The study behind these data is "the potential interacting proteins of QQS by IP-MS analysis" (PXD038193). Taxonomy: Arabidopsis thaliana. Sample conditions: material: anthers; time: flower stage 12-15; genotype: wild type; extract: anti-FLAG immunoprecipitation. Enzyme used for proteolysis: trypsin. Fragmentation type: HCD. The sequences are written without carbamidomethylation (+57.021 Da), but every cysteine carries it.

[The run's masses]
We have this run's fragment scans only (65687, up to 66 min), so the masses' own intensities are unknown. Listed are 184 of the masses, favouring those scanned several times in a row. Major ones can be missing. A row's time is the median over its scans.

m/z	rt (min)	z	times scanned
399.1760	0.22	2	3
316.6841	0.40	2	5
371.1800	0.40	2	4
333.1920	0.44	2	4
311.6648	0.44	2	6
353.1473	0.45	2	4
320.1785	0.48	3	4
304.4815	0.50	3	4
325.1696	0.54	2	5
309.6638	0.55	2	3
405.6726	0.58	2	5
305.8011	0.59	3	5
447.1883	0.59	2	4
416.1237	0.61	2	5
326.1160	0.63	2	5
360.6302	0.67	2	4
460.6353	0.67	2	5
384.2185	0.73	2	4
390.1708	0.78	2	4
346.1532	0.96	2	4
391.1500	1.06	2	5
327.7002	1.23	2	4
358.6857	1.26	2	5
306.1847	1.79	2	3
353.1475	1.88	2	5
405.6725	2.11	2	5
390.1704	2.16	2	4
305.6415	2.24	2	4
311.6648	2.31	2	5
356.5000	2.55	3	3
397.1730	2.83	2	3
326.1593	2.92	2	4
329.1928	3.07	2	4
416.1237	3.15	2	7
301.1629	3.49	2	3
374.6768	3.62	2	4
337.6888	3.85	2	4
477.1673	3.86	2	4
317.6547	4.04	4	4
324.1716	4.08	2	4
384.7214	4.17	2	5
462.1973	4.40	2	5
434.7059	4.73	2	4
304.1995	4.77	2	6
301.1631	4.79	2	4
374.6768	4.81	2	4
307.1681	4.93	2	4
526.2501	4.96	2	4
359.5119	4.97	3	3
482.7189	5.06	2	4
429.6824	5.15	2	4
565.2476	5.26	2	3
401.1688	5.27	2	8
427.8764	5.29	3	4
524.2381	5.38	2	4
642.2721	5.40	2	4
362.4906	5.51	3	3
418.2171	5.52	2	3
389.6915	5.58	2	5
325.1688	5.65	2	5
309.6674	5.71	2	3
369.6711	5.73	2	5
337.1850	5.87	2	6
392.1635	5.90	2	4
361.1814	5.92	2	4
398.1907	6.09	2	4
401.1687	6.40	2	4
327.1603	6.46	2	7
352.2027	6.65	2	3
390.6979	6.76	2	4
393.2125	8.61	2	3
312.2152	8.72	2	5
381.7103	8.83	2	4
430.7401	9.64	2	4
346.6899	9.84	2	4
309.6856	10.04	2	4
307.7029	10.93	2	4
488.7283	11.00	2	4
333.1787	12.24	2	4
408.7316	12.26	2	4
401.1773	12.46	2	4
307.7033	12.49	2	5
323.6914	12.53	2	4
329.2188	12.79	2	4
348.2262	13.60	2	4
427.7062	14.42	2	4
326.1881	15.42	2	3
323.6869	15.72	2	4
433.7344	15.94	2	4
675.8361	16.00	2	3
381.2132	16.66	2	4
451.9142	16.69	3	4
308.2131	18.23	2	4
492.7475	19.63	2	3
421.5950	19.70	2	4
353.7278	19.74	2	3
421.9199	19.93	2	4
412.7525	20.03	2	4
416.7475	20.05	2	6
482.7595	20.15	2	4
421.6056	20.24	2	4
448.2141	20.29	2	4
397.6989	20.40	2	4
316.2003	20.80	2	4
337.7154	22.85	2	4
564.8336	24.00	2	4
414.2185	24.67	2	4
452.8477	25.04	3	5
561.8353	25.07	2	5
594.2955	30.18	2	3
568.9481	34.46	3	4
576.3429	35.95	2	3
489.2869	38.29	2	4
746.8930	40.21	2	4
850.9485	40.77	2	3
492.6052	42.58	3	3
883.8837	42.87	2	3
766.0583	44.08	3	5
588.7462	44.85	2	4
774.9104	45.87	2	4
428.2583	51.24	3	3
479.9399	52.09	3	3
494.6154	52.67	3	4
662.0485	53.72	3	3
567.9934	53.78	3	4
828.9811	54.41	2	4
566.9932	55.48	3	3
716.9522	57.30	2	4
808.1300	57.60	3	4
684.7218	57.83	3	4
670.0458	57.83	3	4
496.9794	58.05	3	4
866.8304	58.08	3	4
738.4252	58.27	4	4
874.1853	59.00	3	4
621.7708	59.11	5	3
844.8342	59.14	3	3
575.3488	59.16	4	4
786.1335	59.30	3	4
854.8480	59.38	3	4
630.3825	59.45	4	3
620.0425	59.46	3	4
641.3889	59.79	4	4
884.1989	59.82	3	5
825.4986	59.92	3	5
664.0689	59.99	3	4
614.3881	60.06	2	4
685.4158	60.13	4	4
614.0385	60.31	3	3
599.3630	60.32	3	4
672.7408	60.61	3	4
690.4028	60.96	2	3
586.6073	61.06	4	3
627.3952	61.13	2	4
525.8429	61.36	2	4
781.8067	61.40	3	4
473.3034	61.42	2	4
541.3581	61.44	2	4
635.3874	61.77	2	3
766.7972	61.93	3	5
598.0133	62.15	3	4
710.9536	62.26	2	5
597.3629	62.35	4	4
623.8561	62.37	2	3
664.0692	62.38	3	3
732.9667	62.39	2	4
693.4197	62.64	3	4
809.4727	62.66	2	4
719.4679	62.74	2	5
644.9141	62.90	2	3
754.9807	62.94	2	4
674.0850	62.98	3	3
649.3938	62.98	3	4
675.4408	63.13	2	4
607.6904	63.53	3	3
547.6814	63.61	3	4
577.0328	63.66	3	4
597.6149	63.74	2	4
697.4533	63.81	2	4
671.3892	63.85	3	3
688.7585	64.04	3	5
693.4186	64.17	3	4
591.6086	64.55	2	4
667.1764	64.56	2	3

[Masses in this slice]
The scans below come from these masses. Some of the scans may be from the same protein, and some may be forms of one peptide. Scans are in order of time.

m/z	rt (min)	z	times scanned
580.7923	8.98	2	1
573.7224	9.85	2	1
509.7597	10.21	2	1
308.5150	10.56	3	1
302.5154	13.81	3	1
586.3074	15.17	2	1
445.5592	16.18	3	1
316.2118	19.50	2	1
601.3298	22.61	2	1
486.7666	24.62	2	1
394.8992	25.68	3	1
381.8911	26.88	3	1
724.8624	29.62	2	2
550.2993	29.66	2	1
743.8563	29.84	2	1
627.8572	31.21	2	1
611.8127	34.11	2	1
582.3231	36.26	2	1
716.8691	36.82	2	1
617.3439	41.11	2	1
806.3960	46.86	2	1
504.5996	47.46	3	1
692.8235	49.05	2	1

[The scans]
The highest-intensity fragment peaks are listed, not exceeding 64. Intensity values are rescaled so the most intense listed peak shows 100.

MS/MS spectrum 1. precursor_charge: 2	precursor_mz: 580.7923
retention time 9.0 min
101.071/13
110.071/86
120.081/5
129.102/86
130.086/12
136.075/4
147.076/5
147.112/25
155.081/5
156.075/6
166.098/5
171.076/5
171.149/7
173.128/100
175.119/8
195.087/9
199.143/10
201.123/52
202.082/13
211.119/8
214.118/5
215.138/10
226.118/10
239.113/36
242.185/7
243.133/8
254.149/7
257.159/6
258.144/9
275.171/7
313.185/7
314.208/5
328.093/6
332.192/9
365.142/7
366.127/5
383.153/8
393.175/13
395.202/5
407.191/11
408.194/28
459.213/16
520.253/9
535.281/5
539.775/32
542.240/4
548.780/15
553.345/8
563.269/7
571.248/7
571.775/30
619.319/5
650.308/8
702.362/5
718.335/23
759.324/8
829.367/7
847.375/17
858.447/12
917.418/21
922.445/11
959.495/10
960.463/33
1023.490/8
Proposed sequence: TVLEGEQEQK, 0.99
From: Prefoldin subunit 1 (PFD1, Q94AF7)
Peak assignments: 101.071 Imm-Q, 129.102 y1-H2O, 130.086 y1-NH3, 147.112 y1, 173.128 a2, 201.123 b2, 257.159 y2-H2O, 258.144 y2-NH3, 275.171 y2, 314.208 b3, 718.335 y6, 829.367 y7-H2O, 847.375 y7, 960.463 y8
Probably mixed in: HTGVM[Oxidation]VGMGQK (2+), giving 239.113 b2, 332.192 y3, 395.202 b4, 520.253 y5, 542.240 b5, 619.319 y6, 922.445 y9, 1023.490 y10

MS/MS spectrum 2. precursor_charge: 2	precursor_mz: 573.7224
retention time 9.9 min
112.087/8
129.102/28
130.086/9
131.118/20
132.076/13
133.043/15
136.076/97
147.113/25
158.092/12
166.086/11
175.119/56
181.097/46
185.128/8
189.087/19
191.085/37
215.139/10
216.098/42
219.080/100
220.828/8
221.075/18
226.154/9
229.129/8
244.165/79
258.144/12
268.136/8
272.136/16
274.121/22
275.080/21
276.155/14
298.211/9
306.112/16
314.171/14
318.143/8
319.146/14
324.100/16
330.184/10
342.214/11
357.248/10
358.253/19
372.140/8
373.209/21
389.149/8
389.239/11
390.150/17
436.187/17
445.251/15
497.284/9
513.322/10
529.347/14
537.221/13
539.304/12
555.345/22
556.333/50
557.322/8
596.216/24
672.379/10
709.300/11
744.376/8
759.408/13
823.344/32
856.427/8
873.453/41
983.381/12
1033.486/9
Proposed sequence: YCNICCEK, 0.99
From: Gibberellin-regulated protein 10 (GASA10, Q8LFM2)
Peak assignments: 129.102 y1-H2O, 130.086 y1-NH3, 133.043 Imm-C(cam), 136.076 Imm-Y, 147.113 y1, 258.144 y2-H2O, 276.155 y2, 324.100 b2, 436.187 y3, 596.216 y4, 709.300 y5, 823.344 y6, 983.381 y7
Probably mixed in: ICNSVQGVNR (2+), giving 175.119 y1, 274.121 b2, 445.251 y4, 672.379 y6, 759.408 y7, 873.453 y8, 1033.486 y9

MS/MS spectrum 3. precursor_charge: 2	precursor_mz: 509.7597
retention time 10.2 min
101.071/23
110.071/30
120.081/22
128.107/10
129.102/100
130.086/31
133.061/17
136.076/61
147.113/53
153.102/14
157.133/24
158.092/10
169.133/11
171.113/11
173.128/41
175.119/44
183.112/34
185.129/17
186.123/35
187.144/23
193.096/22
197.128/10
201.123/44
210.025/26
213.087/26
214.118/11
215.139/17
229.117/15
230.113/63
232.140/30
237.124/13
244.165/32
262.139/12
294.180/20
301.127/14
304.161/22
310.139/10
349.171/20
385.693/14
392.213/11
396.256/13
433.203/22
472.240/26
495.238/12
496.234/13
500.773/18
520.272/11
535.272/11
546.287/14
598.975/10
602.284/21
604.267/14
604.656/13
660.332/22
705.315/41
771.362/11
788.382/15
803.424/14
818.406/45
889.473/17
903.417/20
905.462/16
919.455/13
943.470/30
Proposed sequence: VTLTNEGER, 0.70; or SLLESNAER, 0.25
The evidence is split between these peptides.
From: Probable fructokinase-6, chloroplastic (At1g66430, Q9C524), if the peptide is right
Peak assignments for the leading candidate: 158.092 y1-NH3, 173.128 a2, 175.119 y1, 183.112 b2-H2O, 201.123 b2, 304.161 y2, 604.267 y5, 705.315 y6, 818.406 y7, 919.455 y8

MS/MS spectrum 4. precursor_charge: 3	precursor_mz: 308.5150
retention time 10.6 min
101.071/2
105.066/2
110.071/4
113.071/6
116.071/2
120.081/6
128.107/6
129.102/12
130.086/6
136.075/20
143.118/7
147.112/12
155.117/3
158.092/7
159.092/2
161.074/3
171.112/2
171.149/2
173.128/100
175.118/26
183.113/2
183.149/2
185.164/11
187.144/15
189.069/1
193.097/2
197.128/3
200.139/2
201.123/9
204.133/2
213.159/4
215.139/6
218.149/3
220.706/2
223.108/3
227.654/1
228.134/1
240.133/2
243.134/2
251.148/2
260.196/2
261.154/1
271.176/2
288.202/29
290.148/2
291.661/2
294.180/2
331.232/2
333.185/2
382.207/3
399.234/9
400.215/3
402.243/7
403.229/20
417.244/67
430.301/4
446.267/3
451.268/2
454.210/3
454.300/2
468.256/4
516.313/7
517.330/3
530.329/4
Proposed sequence: GSLVVPSHK, 0.55; or LFFLIDR, 0.10; or something unlisted, 0.35
The evidence is split between these peptides.
From: Ferredoxin C 2, chloroplastic (FDC2, Q9C7Y4), if the peptide is right
Peak assignments for the leading candidate: 110.071 Imm-H, 129.102 y1-H2O, 130.086 y1-NH3, 147.112 y1, 240.133 b3-H2O, 468.256 y4

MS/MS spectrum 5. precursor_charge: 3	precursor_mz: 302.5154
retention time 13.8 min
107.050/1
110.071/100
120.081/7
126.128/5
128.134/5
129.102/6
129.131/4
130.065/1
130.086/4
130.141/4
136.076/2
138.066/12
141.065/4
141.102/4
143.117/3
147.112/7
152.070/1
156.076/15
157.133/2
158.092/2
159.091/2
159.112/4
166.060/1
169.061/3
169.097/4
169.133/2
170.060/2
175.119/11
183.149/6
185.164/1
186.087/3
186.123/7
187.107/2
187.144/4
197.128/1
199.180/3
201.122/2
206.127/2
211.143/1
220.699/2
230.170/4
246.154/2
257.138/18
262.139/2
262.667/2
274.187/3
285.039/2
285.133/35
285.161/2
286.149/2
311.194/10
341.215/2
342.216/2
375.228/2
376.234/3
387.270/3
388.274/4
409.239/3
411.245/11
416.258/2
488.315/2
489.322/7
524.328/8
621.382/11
Proposed sequence: ANVPIHVR, 0.99
From: Beta-D-xylosidase 1 (BXL1, Q9FGY1)
Peak assignments: 110.071 Imm-H, 158.092 a2, 169.061 b2-NH3, 169.133 int VP-CO, 175.119 y1, 183.149 int PI-CO, 186.087 b2, 197.128 int VP, 206.127 y3++, 211.143 int PI, 262.667 y4++, 274.187 y2, 311.194 y5++, 409.239 y7-NH3++, 411.245 y3, 524.328 y4, 621.382 y5

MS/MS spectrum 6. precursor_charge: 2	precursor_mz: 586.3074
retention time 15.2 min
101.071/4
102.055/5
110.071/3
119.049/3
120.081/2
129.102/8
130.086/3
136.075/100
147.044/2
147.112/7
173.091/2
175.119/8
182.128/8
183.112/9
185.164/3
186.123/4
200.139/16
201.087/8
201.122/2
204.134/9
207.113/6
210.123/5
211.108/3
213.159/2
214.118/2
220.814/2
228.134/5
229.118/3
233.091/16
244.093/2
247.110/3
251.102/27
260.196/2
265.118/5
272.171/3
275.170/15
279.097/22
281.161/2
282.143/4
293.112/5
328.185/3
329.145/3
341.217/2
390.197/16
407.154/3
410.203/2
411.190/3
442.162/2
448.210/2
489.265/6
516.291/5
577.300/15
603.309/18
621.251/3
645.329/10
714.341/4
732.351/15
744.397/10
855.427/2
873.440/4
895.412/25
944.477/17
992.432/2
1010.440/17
Proposed sequence: QVAEVENNLR, 0.99
From: Prefoldin subunit 1 (PFD1, Q94AF7)
Peak assignments: 101.071 a1, 102.055 Imm-E, 175.119 y1, 200.139 a2, 210.123 b2-H2O, 211.108 b2-NH3, 228.134 b2, 281.161 b3-H2O, 282.143 b3-NH3, 410.203 b4-H2O, 411.190 b4-NH3, 516.291 y4, 577.300 precursor-H2O++, 645.329 y5, 744.397 y6, 855.427 y7-H2O, 873.440 y7, 944.477 y8

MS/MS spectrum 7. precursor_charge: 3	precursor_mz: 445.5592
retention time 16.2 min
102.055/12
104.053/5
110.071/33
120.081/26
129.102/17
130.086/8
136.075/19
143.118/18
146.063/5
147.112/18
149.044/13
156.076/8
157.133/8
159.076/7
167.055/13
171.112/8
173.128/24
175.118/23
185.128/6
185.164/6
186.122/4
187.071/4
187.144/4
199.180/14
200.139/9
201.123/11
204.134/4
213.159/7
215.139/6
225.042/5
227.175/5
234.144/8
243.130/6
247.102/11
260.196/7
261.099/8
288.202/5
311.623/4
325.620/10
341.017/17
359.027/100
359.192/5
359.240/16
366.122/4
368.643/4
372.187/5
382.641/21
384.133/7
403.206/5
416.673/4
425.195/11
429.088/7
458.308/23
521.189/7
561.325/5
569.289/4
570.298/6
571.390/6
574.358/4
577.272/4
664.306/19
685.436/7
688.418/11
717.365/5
Proposed sequence: HMDHENIVAIR, 0.99
From: Mitogen-activated protein kinase 6 (MPK6, Q39026)
Peak assignments: 102.055 Imm-E, 104.053 Imm-M, 110.071 Imm-H, 175.118 y1, 261.099 b4++, 288.202 y2, 325.620 b5++, 359.240 y3, 366.122 b3-H2O, 382.641 b6++, 384.133 b3, 458.308 y4, 521.189 b4, 571.390 y5, 685.436 y6

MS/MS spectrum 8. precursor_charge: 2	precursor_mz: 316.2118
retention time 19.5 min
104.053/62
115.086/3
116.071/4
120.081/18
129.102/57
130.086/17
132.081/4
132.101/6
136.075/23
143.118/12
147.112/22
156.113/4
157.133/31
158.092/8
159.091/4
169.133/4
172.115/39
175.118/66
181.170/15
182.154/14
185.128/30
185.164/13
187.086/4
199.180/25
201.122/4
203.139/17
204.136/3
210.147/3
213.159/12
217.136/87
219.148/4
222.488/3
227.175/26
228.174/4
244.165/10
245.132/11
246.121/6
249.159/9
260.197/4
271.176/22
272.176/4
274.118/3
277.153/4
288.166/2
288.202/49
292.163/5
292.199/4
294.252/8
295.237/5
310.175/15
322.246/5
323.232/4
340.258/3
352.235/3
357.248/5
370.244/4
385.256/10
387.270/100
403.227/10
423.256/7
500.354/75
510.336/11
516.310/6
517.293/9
Proposed sequence: unidentified

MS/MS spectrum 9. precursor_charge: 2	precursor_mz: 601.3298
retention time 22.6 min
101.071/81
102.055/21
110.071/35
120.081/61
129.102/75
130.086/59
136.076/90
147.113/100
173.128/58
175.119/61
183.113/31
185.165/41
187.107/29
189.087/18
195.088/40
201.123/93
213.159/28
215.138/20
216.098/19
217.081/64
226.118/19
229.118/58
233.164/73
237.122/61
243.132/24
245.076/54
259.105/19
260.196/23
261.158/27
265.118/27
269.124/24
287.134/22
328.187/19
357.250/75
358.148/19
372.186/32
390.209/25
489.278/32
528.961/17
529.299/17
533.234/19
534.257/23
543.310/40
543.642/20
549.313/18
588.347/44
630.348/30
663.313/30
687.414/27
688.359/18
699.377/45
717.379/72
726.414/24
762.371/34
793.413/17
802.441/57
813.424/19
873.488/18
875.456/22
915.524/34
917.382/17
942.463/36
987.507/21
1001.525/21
Proposed sequence: LSGNISGTDPLK, 0.85; or something unlisted, 0.15
From: Uncharacterized protein AT4g09520 (At4g09520, Q9M0P1)
Peak assignments: 129.102 y1-H2O, 130.086 y1-NH3, 147.113 y1, 173.128 a2, 183.113 b2-H2O, 201.123 b2, 259.105 int SGN, 260.196 y2, 357.250 y3, 372.186 b4, 630.348 y6, 717.379 y7, 1001.525 y10

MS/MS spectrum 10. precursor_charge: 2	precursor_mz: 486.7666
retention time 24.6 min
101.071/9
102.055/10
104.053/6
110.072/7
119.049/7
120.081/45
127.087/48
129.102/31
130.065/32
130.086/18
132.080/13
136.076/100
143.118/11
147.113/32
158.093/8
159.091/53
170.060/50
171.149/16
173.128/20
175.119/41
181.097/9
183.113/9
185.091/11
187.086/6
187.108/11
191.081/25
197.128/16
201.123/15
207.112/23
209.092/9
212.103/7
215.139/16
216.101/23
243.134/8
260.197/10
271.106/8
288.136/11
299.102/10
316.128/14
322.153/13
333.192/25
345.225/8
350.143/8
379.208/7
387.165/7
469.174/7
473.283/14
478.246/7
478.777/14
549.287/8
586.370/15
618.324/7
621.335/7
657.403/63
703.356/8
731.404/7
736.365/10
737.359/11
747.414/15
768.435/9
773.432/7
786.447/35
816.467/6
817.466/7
Proposed sequence: WEAIQAVR, 0.99
From: Serine/threonine-protein kinase D6PK (D6PK, Q9FG74) (or a close relative)
Peak assignments: 101.071 Imm-Q, 102.055 Imm-E, 158.093 y1-NH3, 159.091 Imm-W, 175.119 y1, 288.136 a2, 316.128 b2, 345.225 y3, 387.165 b3, 473.283 y4, 586.370 y5, 657.403 y6, 768.435 y7-H2O, 786.447 y7

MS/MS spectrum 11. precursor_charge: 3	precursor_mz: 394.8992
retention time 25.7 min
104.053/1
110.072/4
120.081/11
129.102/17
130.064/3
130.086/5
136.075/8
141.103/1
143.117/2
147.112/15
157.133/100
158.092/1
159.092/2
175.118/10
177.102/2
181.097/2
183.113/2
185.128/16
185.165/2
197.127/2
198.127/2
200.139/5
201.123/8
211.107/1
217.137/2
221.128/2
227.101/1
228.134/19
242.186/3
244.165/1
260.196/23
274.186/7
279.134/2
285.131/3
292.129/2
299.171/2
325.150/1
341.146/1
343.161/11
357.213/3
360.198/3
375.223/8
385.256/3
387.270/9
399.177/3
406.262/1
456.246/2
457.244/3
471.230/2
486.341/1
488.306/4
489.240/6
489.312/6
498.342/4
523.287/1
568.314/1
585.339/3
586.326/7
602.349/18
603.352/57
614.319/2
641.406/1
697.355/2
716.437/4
Proposed sequence: IKDENPVLVR, 0.80; or something unlisted, 0.20
Peak assignments: 158.092 y1-NH3, 175.118 y1, 242.186 b2, 274.186 y2, 357.213 b3, 387.270 y3, 486.341 y4, 697.355 b6

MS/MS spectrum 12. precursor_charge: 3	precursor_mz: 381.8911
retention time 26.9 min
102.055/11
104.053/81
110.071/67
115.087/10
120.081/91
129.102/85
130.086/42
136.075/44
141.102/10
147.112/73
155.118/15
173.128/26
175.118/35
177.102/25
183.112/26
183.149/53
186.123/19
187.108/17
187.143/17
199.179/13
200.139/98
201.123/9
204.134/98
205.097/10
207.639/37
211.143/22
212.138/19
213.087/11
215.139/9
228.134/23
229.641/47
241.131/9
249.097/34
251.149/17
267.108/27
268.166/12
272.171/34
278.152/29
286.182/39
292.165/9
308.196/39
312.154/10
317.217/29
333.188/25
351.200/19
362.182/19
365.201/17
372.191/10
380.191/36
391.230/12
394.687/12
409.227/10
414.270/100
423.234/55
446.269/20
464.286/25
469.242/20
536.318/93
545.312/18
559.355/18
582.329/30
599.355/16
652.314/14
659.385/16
Proposed sequence: YKPPIMPIGK, 0.99
From: Mitogen-activated protein kinase 6 (MPK6, Q39026)
Peak assignments: 104.053 Imm-M, 129.102 y1-H2O, 130.086 y1-NH3, 136.075 Imm-Y, 147.112 y1, 186.123 y2-H2O, 187.108 y2-NH3, 204.134 y2, 207.639 y4++, 268.166 int PIG, 292.165 b2, 308.196 int PPI, 317.217 y3, 372.191 b3-NH3, 414.270 y4, 469.242 b4-NH3, 545.312 y5, 582.329 b5-NH3, 599.355 b5

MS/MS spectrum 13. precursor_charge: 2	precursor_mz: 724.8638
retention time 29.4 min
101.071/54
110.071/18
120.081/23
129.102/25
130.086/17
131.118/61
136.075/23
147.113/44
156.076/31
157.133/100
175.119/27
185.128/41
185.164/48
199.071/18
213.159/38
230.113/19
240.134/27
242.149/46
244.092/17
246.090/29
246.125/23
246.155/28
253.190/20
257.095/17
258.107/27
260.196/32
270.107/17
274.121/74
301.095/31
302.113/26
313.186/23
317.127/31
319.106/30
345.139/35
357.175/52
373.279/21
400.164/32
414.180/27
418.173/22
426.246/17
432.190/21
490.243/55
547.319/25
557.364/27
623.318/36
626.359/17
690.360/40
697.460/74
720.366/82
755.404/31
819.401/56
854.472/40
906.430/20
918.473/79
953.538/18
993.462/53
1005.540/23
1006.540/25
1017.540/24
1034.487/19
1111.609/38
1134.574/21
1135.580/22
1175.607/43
Proposed sequence: ICGTVVESLPM[Oxidation]AR, 0.99
From: ATP synthase protein MI25 (ATP4, Q04613)
Peak assignments: 175.119 y1, 246.125 a2, 246.155 y2, 274.121 b2, 301.095 int CGT-H2O, 319.106 int CGT, 414.180 b4-H2O, 418.173 int CGTV, 426.246 y4-CH4SO, 432.190 b4, 490.243 y4, 626.359 y6-CH4SO, 690.360 y6, 755.404 y7-CH4SO, 819.401 y7, 854.472 y8-CH4SO, 918.473 y8, 953.538 y9-CH4SO, 1017.540 y9, 1111.609 y11-CH4SO, 1175.607 y11
Probably mixed in: AIQESSCNALLLK (2+), giving 147.113 y1, 185.128 b2, 260.196 y2, 313.186 b3, 373.279 y3, 1005.540 y9, 1134.574 y10

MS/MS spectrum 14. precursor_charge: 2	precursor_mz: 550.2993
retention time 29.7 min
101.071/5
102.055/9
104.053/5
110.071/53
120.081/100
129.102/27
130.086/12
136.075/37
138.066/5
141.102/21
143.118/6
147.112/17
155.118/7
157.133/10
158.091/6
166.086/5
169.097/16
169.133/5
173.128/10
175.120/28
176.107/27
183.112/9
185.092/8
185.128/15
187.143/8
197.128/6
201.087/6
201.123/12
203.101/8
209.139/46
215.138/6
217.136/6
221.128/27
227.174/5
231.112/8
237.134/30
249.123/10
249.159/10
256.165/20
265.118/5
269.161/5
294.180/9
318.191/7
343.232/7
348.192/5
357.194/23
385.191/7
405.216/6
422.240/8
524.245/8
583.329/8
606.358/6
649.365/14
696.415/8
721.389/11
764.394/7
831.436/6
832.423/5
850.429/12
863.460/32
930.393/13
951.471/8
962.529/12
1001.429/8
Proposed sequence: HVVDIFVDR, 0.99
From: Adenine phosphoribosyltransferase 2 (APT2, Q42563)
Peak assignments: 110.071 Imm-H, 120.081 Imm-F, 158.091 y1-NH3, 175.120 y1, 209.139 a2, 237.134 b2, 318.191 b3-H2O, 649.365 y5, 764.394 y6, 863.460 y7, 962.529 y8
Probably mixed in: FTEDAIQFK (2+), giving 147.112 y1, 249.123 b2, 294.180 y2, 422.240 y3, 606.358 y5, 721.389 y6, 850.429 y7, 951.471 y8

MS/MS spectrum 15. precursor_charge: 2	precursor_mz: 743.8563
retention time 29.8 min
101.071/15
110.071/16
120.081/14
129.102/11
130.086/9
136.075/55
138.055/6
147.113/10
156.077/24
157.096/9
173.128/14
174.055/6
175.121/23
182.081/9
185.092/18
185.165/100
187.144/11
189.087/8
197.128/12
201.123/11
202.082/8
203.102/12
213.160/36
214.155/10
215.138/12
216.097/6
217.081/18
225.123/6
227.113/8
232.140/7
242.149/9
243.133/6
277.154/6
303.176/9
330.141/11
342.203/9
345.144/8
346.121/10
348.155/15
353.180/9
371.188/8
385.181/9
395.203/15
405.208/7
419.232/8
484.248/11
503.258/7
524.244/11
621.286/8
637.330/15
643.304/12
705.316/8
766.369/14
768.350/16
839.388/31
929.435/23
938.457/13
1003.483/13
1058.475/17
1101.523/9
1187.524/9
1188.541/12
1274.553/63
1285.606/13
Proposed sequence: VISEEYELEYGR, 0.99
From: Adenine phosphoribosyltransferase 2 (APT2, Q42563)
Peak assignments: 136.075 Imm-Y, 173.128 int IS-CO, 175.121 y1, 185.165 a2, 189.087 int SE-CO, 201.123 int IS, 213.160 b2, 215.138 int EL-CO, 217.081 int SE, 225.123 int EL-H2O, 232.140 y2, 243.133 int EL, 346.121 int SEE, 395.203 y3, 524.244 y4, 637.330 y5, 766.369 y6, 929.435 y7, 1058.475 y8, 1187.524 y9, 1274.553 y10

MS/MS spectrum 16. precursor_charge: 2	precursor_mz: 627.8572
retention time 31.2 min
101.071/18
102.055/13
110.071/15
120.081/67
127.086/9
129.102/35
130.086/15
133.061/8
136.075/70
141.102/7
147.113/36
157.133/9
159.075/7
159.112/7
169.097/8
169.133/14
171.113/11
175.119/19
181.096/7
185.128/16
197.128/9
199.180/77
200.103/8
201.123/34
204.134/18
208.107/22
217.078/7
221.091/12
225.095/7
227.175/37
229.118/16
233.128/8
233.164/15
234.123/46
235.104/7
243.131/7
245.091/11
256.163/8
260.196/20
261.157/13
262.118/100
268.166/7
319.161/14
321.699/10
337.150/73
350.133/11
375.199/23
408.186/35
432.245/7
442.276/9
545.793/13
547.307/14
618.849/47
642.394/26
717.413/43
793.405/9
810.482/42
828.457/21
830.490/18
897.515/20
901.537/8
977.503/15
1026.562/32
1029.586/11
Proposed sequence: QPQALGISAELK, 0.99
From: Ferredoxin C 2, chloroplastic (FDC2, Q9C7Y4)
Peak assignments: 101.071 a1, 102.055 Imm-E, 129.102 y1-H2O, 130.086 y1-NH3, 147.113 y1, 208.107 b2-H2O, 260.196 y2, 337.150 b3-NH3, 408.186 b4-NH3, 547.307 y5, 618.849 precursor-H2O++, 717.413 y7, 830.490 y8, 901.537 y9, 977.503 b10-H2O, 1029.586 y10

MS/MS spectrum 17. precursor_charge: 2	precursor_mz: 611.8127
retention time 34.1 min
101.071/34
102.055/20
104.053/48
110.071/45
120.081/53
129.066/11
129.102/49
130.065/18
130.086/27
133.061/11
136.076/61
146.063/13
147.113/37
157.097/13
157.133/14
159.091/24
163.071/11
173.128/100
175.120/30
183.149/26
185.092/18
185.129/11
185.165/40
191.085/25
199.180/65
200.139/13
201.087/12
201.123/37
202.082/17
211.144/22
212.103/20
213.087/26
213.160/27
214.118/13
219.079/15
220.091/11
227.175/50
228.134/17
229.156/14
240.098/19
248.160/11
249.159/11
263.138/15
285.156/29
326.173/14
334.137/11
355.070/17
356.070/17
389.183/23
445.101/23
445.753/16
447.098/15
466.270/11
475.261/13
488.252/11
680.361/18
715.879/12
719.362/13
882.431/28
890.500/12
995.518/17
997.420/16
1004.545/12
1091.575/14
Proposed sequence: MSGGPIDVTFAK, 0.99
From: Beta-D-xylosidase 1 (BXL1, Q9FGY1)
Peak assignments: 104.053 Imm-M, 120.081 Imm-F, 129.102 y1-H2O, 130.086 y1-NH3, 147.113 y1, 191.085 a2, 200.139 y2-H2O, 201.123 y2-NH3, 202.082 int SGG, 212.103 int GGP, 219.079 b2, 326.173 int PID, 445.753 y8++, 466.270 y4, 680.361 y6, 890.500 y8, 1004.545 y10, 1091.575 y11

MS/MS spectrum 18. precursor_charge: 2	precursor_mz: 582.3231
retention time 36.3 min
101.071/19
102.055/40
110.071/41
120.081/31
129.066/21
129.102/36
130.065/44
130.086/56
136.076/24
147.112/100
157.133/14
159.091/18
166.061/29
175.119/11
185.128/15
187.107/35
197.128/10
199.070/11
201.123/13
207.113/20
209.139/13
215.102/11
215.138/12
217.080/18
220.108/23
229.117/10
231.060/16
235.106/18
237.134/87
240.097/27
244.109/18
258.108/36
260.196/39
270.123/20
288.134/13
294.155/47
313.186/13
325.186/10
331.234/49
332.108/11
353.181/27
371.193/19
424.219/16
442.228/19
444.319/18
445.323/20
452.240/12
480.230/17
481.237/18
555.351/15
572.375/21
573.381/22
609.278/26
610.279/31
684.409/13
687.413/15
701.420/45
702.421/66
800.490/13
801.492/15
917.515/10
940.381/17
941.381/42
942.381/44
Proposed sequence: AYEIALSQIR, 0.50; or something unlisted, 0.50
From: ATP-dependent zinc metalloprotease FTSH 8, chloroplastic (FTSH8, Q8W585), if the peptide is right
Peak assignments: 101.071 Imm-Q, 102.055 Imm-E, 136.076 Imm-Y, 175.119 y1, 207.113 a2, 235.106 b2, 687.413 y6, 800.490 y7

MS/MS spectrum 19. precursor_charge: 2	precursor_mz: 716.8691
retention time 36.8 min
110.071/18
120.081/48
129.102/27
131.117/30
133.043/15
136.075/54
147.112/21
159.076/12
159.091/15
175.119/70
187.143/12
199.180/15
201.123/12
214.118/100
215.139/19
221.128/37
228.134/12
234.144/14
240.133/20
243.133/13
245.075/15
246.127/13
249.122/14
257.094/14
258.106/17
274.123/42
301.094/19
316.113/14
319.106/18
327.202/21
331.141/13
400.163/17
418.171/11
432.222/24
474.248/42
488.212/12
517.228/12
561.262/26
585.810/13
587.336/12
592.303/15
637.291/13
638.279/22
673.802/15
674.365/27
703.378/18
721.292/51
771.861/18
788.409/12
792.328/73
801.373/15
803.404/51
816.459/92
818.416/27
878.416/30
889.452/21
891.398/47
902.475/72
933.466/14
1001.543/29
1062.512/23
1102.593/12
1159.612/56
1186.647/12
Relative to scan 13, the neutral mass is about 15.99 Da lighter. The peaks in common include scan 13's b2 and y1. Moved by the same mass: that scan's y4 to 474.248, y6 to 674.365, y7 to 803.404, y8 to 902.475, y9 to 1001.543.
Proposed sequence: ICGTVVESLPMAR, 0.99
From: ATP synthase protein MI25 (ATP4, Q04613)
Peak assignments: 133.043 Imm-C(cam), 175.119 y1, 246.127 a2, 274.123 b2, 301.094 int CGT-H2O, 319.106 int CGT, 331.141 b3, 474.248 y4, 587.336 y5, 674.365 y6, 803.404 y7, 902.475 y8, 1001.543 y9, 1102.593 y10, 1159.612 y11

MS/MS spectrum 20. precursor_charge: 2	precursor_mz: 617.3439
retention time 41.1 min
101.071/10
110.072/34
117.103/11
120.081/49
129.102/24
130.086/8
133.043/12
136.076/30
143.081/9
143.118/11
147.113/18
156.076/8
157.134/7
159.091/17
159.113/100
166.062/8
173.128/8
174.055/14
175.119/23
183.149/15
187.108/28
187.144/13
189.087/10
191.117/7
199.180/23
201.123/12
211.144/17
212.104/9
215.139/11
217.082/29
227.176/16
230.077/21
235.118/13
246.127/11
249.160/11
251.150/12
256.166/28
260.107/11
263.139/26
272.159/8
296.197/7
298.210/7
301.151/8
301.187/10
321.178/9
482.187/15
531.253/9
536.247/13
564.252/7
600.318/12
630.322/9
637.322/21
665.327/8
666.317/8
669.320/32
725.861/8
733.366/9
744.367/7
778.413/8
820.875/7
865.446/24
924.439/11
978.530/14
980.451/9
Proposed sequence: AAILSICALSSK, 0.90
From: ATP synthase protein MI25 (ATP4, Q04613)
Peak assignments: 129.102 y1-H2O, 130.086 y1-NH3, 133.043 Imm-C(cam), 143.081 b2, 147.113 y1, 256.166 b3, 321.178 y3, 665.327 y6, 778.413 y7, 865.446 y8, 978.530 y9

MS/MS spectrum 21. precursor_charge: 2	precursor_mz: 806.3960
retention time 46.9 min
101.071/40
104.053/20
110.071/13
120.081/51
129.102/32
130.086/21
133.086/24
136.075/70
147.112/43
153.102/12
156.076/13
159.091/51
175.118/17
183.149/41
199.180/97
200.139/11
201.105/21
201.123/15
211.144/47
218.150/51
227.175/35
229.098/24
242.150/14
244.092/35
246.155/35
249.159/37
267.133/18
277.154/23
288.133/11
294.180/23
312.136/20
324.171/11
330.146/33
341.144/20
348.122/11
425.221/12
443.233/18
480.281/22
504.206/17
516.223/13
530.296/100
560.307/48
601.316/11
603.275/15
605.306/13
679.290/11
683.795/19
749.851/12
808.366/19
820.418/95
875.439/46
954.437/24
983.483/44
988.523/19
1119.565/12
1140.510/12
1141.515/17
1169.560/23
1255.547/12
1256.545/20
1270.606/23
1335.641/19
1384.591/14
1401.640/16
Proposed sequence: LPMTWYPQDYVAK, 0.99
From: Beta-D-xylosidase 1 (BXL1, Q9FGY1)
Peak assignments: 101.071 Imm-Q, 104.053 Imm-M, 129.102 y1-H2O, 130.086 y1-NH3, 136.075 Imm-Y, 147.112 y1, 159.091 Imm-W, 183.149 a2, 200.139 y2-H2O, 201.123 y2-NH3, 211.144 b2, 218.150 y2, 312.136 int PMT-H2O, 324.171 b3-H2O, 330.146 int PMT, 341.144 int PQD, 425.221 b4-H2O, 443.233 b4, 480.281 y4, 504.206 int YPQD, 516.223 int PMTW, 603.275 int PQDYV, 679.290 int PMTWY, 749.851 y12++, 820.418 y7, 983.483 y8, 1169.560 y9, 1270.606 y10, 1401.640 y11

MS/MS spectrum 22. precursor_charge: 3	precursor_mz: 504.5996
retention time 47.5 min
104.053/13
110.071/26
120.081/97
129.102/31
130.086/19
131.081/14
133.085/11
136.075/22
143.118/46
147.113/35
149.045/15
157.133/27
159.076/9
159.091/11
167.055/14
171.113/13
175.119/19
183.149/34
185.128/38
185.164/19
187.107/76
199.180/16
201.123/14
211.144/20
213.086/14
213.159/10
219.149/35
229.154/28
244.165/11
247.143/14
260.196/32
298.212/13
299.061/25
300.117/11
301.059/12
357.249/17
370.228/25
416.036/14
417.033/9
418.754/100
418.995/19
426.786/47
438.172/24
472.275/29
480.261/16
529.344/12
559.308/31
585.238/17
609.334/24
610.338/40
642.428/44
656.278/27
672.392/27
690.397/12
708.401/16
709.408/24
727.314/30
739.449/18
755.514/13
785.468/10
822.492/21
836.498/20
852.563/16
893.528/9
Proposed sequence: HDNAFAALLSPDIK, 0.99
From: hypothetical protein (AXX17_At2g32950, A0A178VZS0)
Peak assignments: 110.071 Imm-H, 120.081 Imm-F, 129.102 y1-H2O, 130.086 y1-NH3, 147.113 y1, 260.196 y2, 298.212 int ALL, 300.117 int SPD, 438.172 b4, 472.275 y4, 559.308 y5, 585.238 b5, 656.278 b6, 672.392 y6, 727.314 b7, 785.468 y7

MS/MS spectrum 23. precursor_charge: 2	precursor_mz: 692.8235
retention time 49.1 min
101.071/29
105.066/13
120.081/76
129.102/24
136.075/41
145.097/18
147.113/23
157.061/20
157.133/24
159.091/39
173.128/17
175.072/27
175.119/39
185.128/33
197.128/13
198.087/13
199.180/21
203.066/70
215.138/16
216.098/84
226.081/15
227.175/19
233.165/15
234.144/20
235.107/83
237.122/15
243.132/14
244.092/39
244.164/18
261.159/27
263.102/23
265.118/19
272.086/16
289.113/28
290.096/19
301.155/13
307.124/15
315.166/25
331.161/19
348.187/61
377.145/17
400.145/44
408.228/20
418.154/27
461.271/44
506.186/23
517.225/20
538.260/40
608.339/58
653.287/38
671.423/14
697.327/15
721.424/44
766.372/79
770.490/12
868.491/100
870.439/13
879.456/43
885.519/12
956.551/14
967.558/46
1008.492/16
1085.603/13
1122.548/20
Proposed sequence: DFNEILDAYER, 0.99
From: Tryptophan--tRNA ligase, cytoplasmic (At3g04600, Q9SR15)
Peak assignments: 120.081 Imm-F, 136.075 Imm-Y, 175.119 y1, 235.107 a2, 263.102 b2, 377.145 b3, 506.186 b4, 538.260 y4, 653.287 y5, 766.372 y6, 879.456 y7, 1008.492 y8, 1122.548 y9

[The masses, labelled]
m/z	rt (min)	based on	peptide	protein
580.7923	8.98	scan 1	TVLEGEQEQK	PFD1
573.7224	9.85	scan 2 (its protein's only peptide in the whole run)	YCNICCEK	GASA10 (rests on one peptide)
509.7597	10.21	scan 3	VTLTNEGER (uncertain)	At1g66430, if the peptide is right
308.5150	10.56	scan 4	GSLVVPSHK (uncertain)	FDC2, if the peptide is right
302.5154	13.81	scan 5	ANVPIHVR	BXL1
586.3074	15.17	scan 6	QVAEVENNLR	PFD1
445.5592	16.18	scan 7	HMDHENIVAIR	MPK6
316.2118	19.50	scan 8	unknown	-
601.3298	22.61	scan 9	LSGNISGTDPLK	Uncharacterized protein AT4g09520 (Q9M0P1)
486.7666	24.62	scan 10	WEAIQAVR	D6PK (or a close relative)
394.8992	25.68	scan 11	IKDENPVLVR (uncertain)	-
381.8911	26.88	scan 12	YKPPIMPIGK	MPK6
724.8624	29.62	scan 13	ICGTVVESLPM[Oxidation]AR	ATP4
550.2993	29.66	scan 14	HVVDIFVDR	APT2
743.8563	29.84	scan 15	VISEEYELEYGR	APT2
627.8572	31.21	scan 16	QPQALGISAELK	FDC2
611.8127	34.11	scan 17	MSGGPIDVTFAK	BXL1
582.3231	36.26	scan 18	AYEIALSQIR (uncertain)	FTSH8, if the peptide is right
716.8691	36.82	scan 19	ICGTVVESLPMAR	ATP4
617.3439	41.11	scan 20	AAILSICALSSK	ATP4
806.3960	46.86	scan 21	LPMTWYPQDYVAK	BXL1
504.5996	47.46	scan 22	HDNAFAALLSPDIK	hypothetical protein (A0A178VZS0)
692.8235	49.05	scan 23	DFNEILDAYER	At3g04600

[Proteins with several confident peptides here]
- Scans 1 and 6: 2 peptides of Prefoldin subunit 1 (PFD1, Q94AF7). These scans cover residues 71-80 and 101-110 of its 128 residues.
- Scans 5, 17 and 21: 3 peptides of Beta-D-xylosidase 1 (BXL1, Q9FGY1). These scans cover residues 52-59, 533-544 and 580-592 of its 774 residues.
- Scans 7 and 12: 2 peptides of Mitogen-activated protein kinase 6 (MPK6, Q39026). These scans cover residues 62-71 and 116-126 of its 395 residues.
- Scans 13, 19 and 20: 2 peptides of ATP synthase protein MI25 (ATP4, Q04613). These scans cover residues 16-27 and 99-111 of its 192 residues.
- Scans 14 and 15: 2 peptides of Adenine phosphoribosyltransferase 2 (APT2, Q42563). These scans cover residues 49-57 and 101-112 of its 192 residues.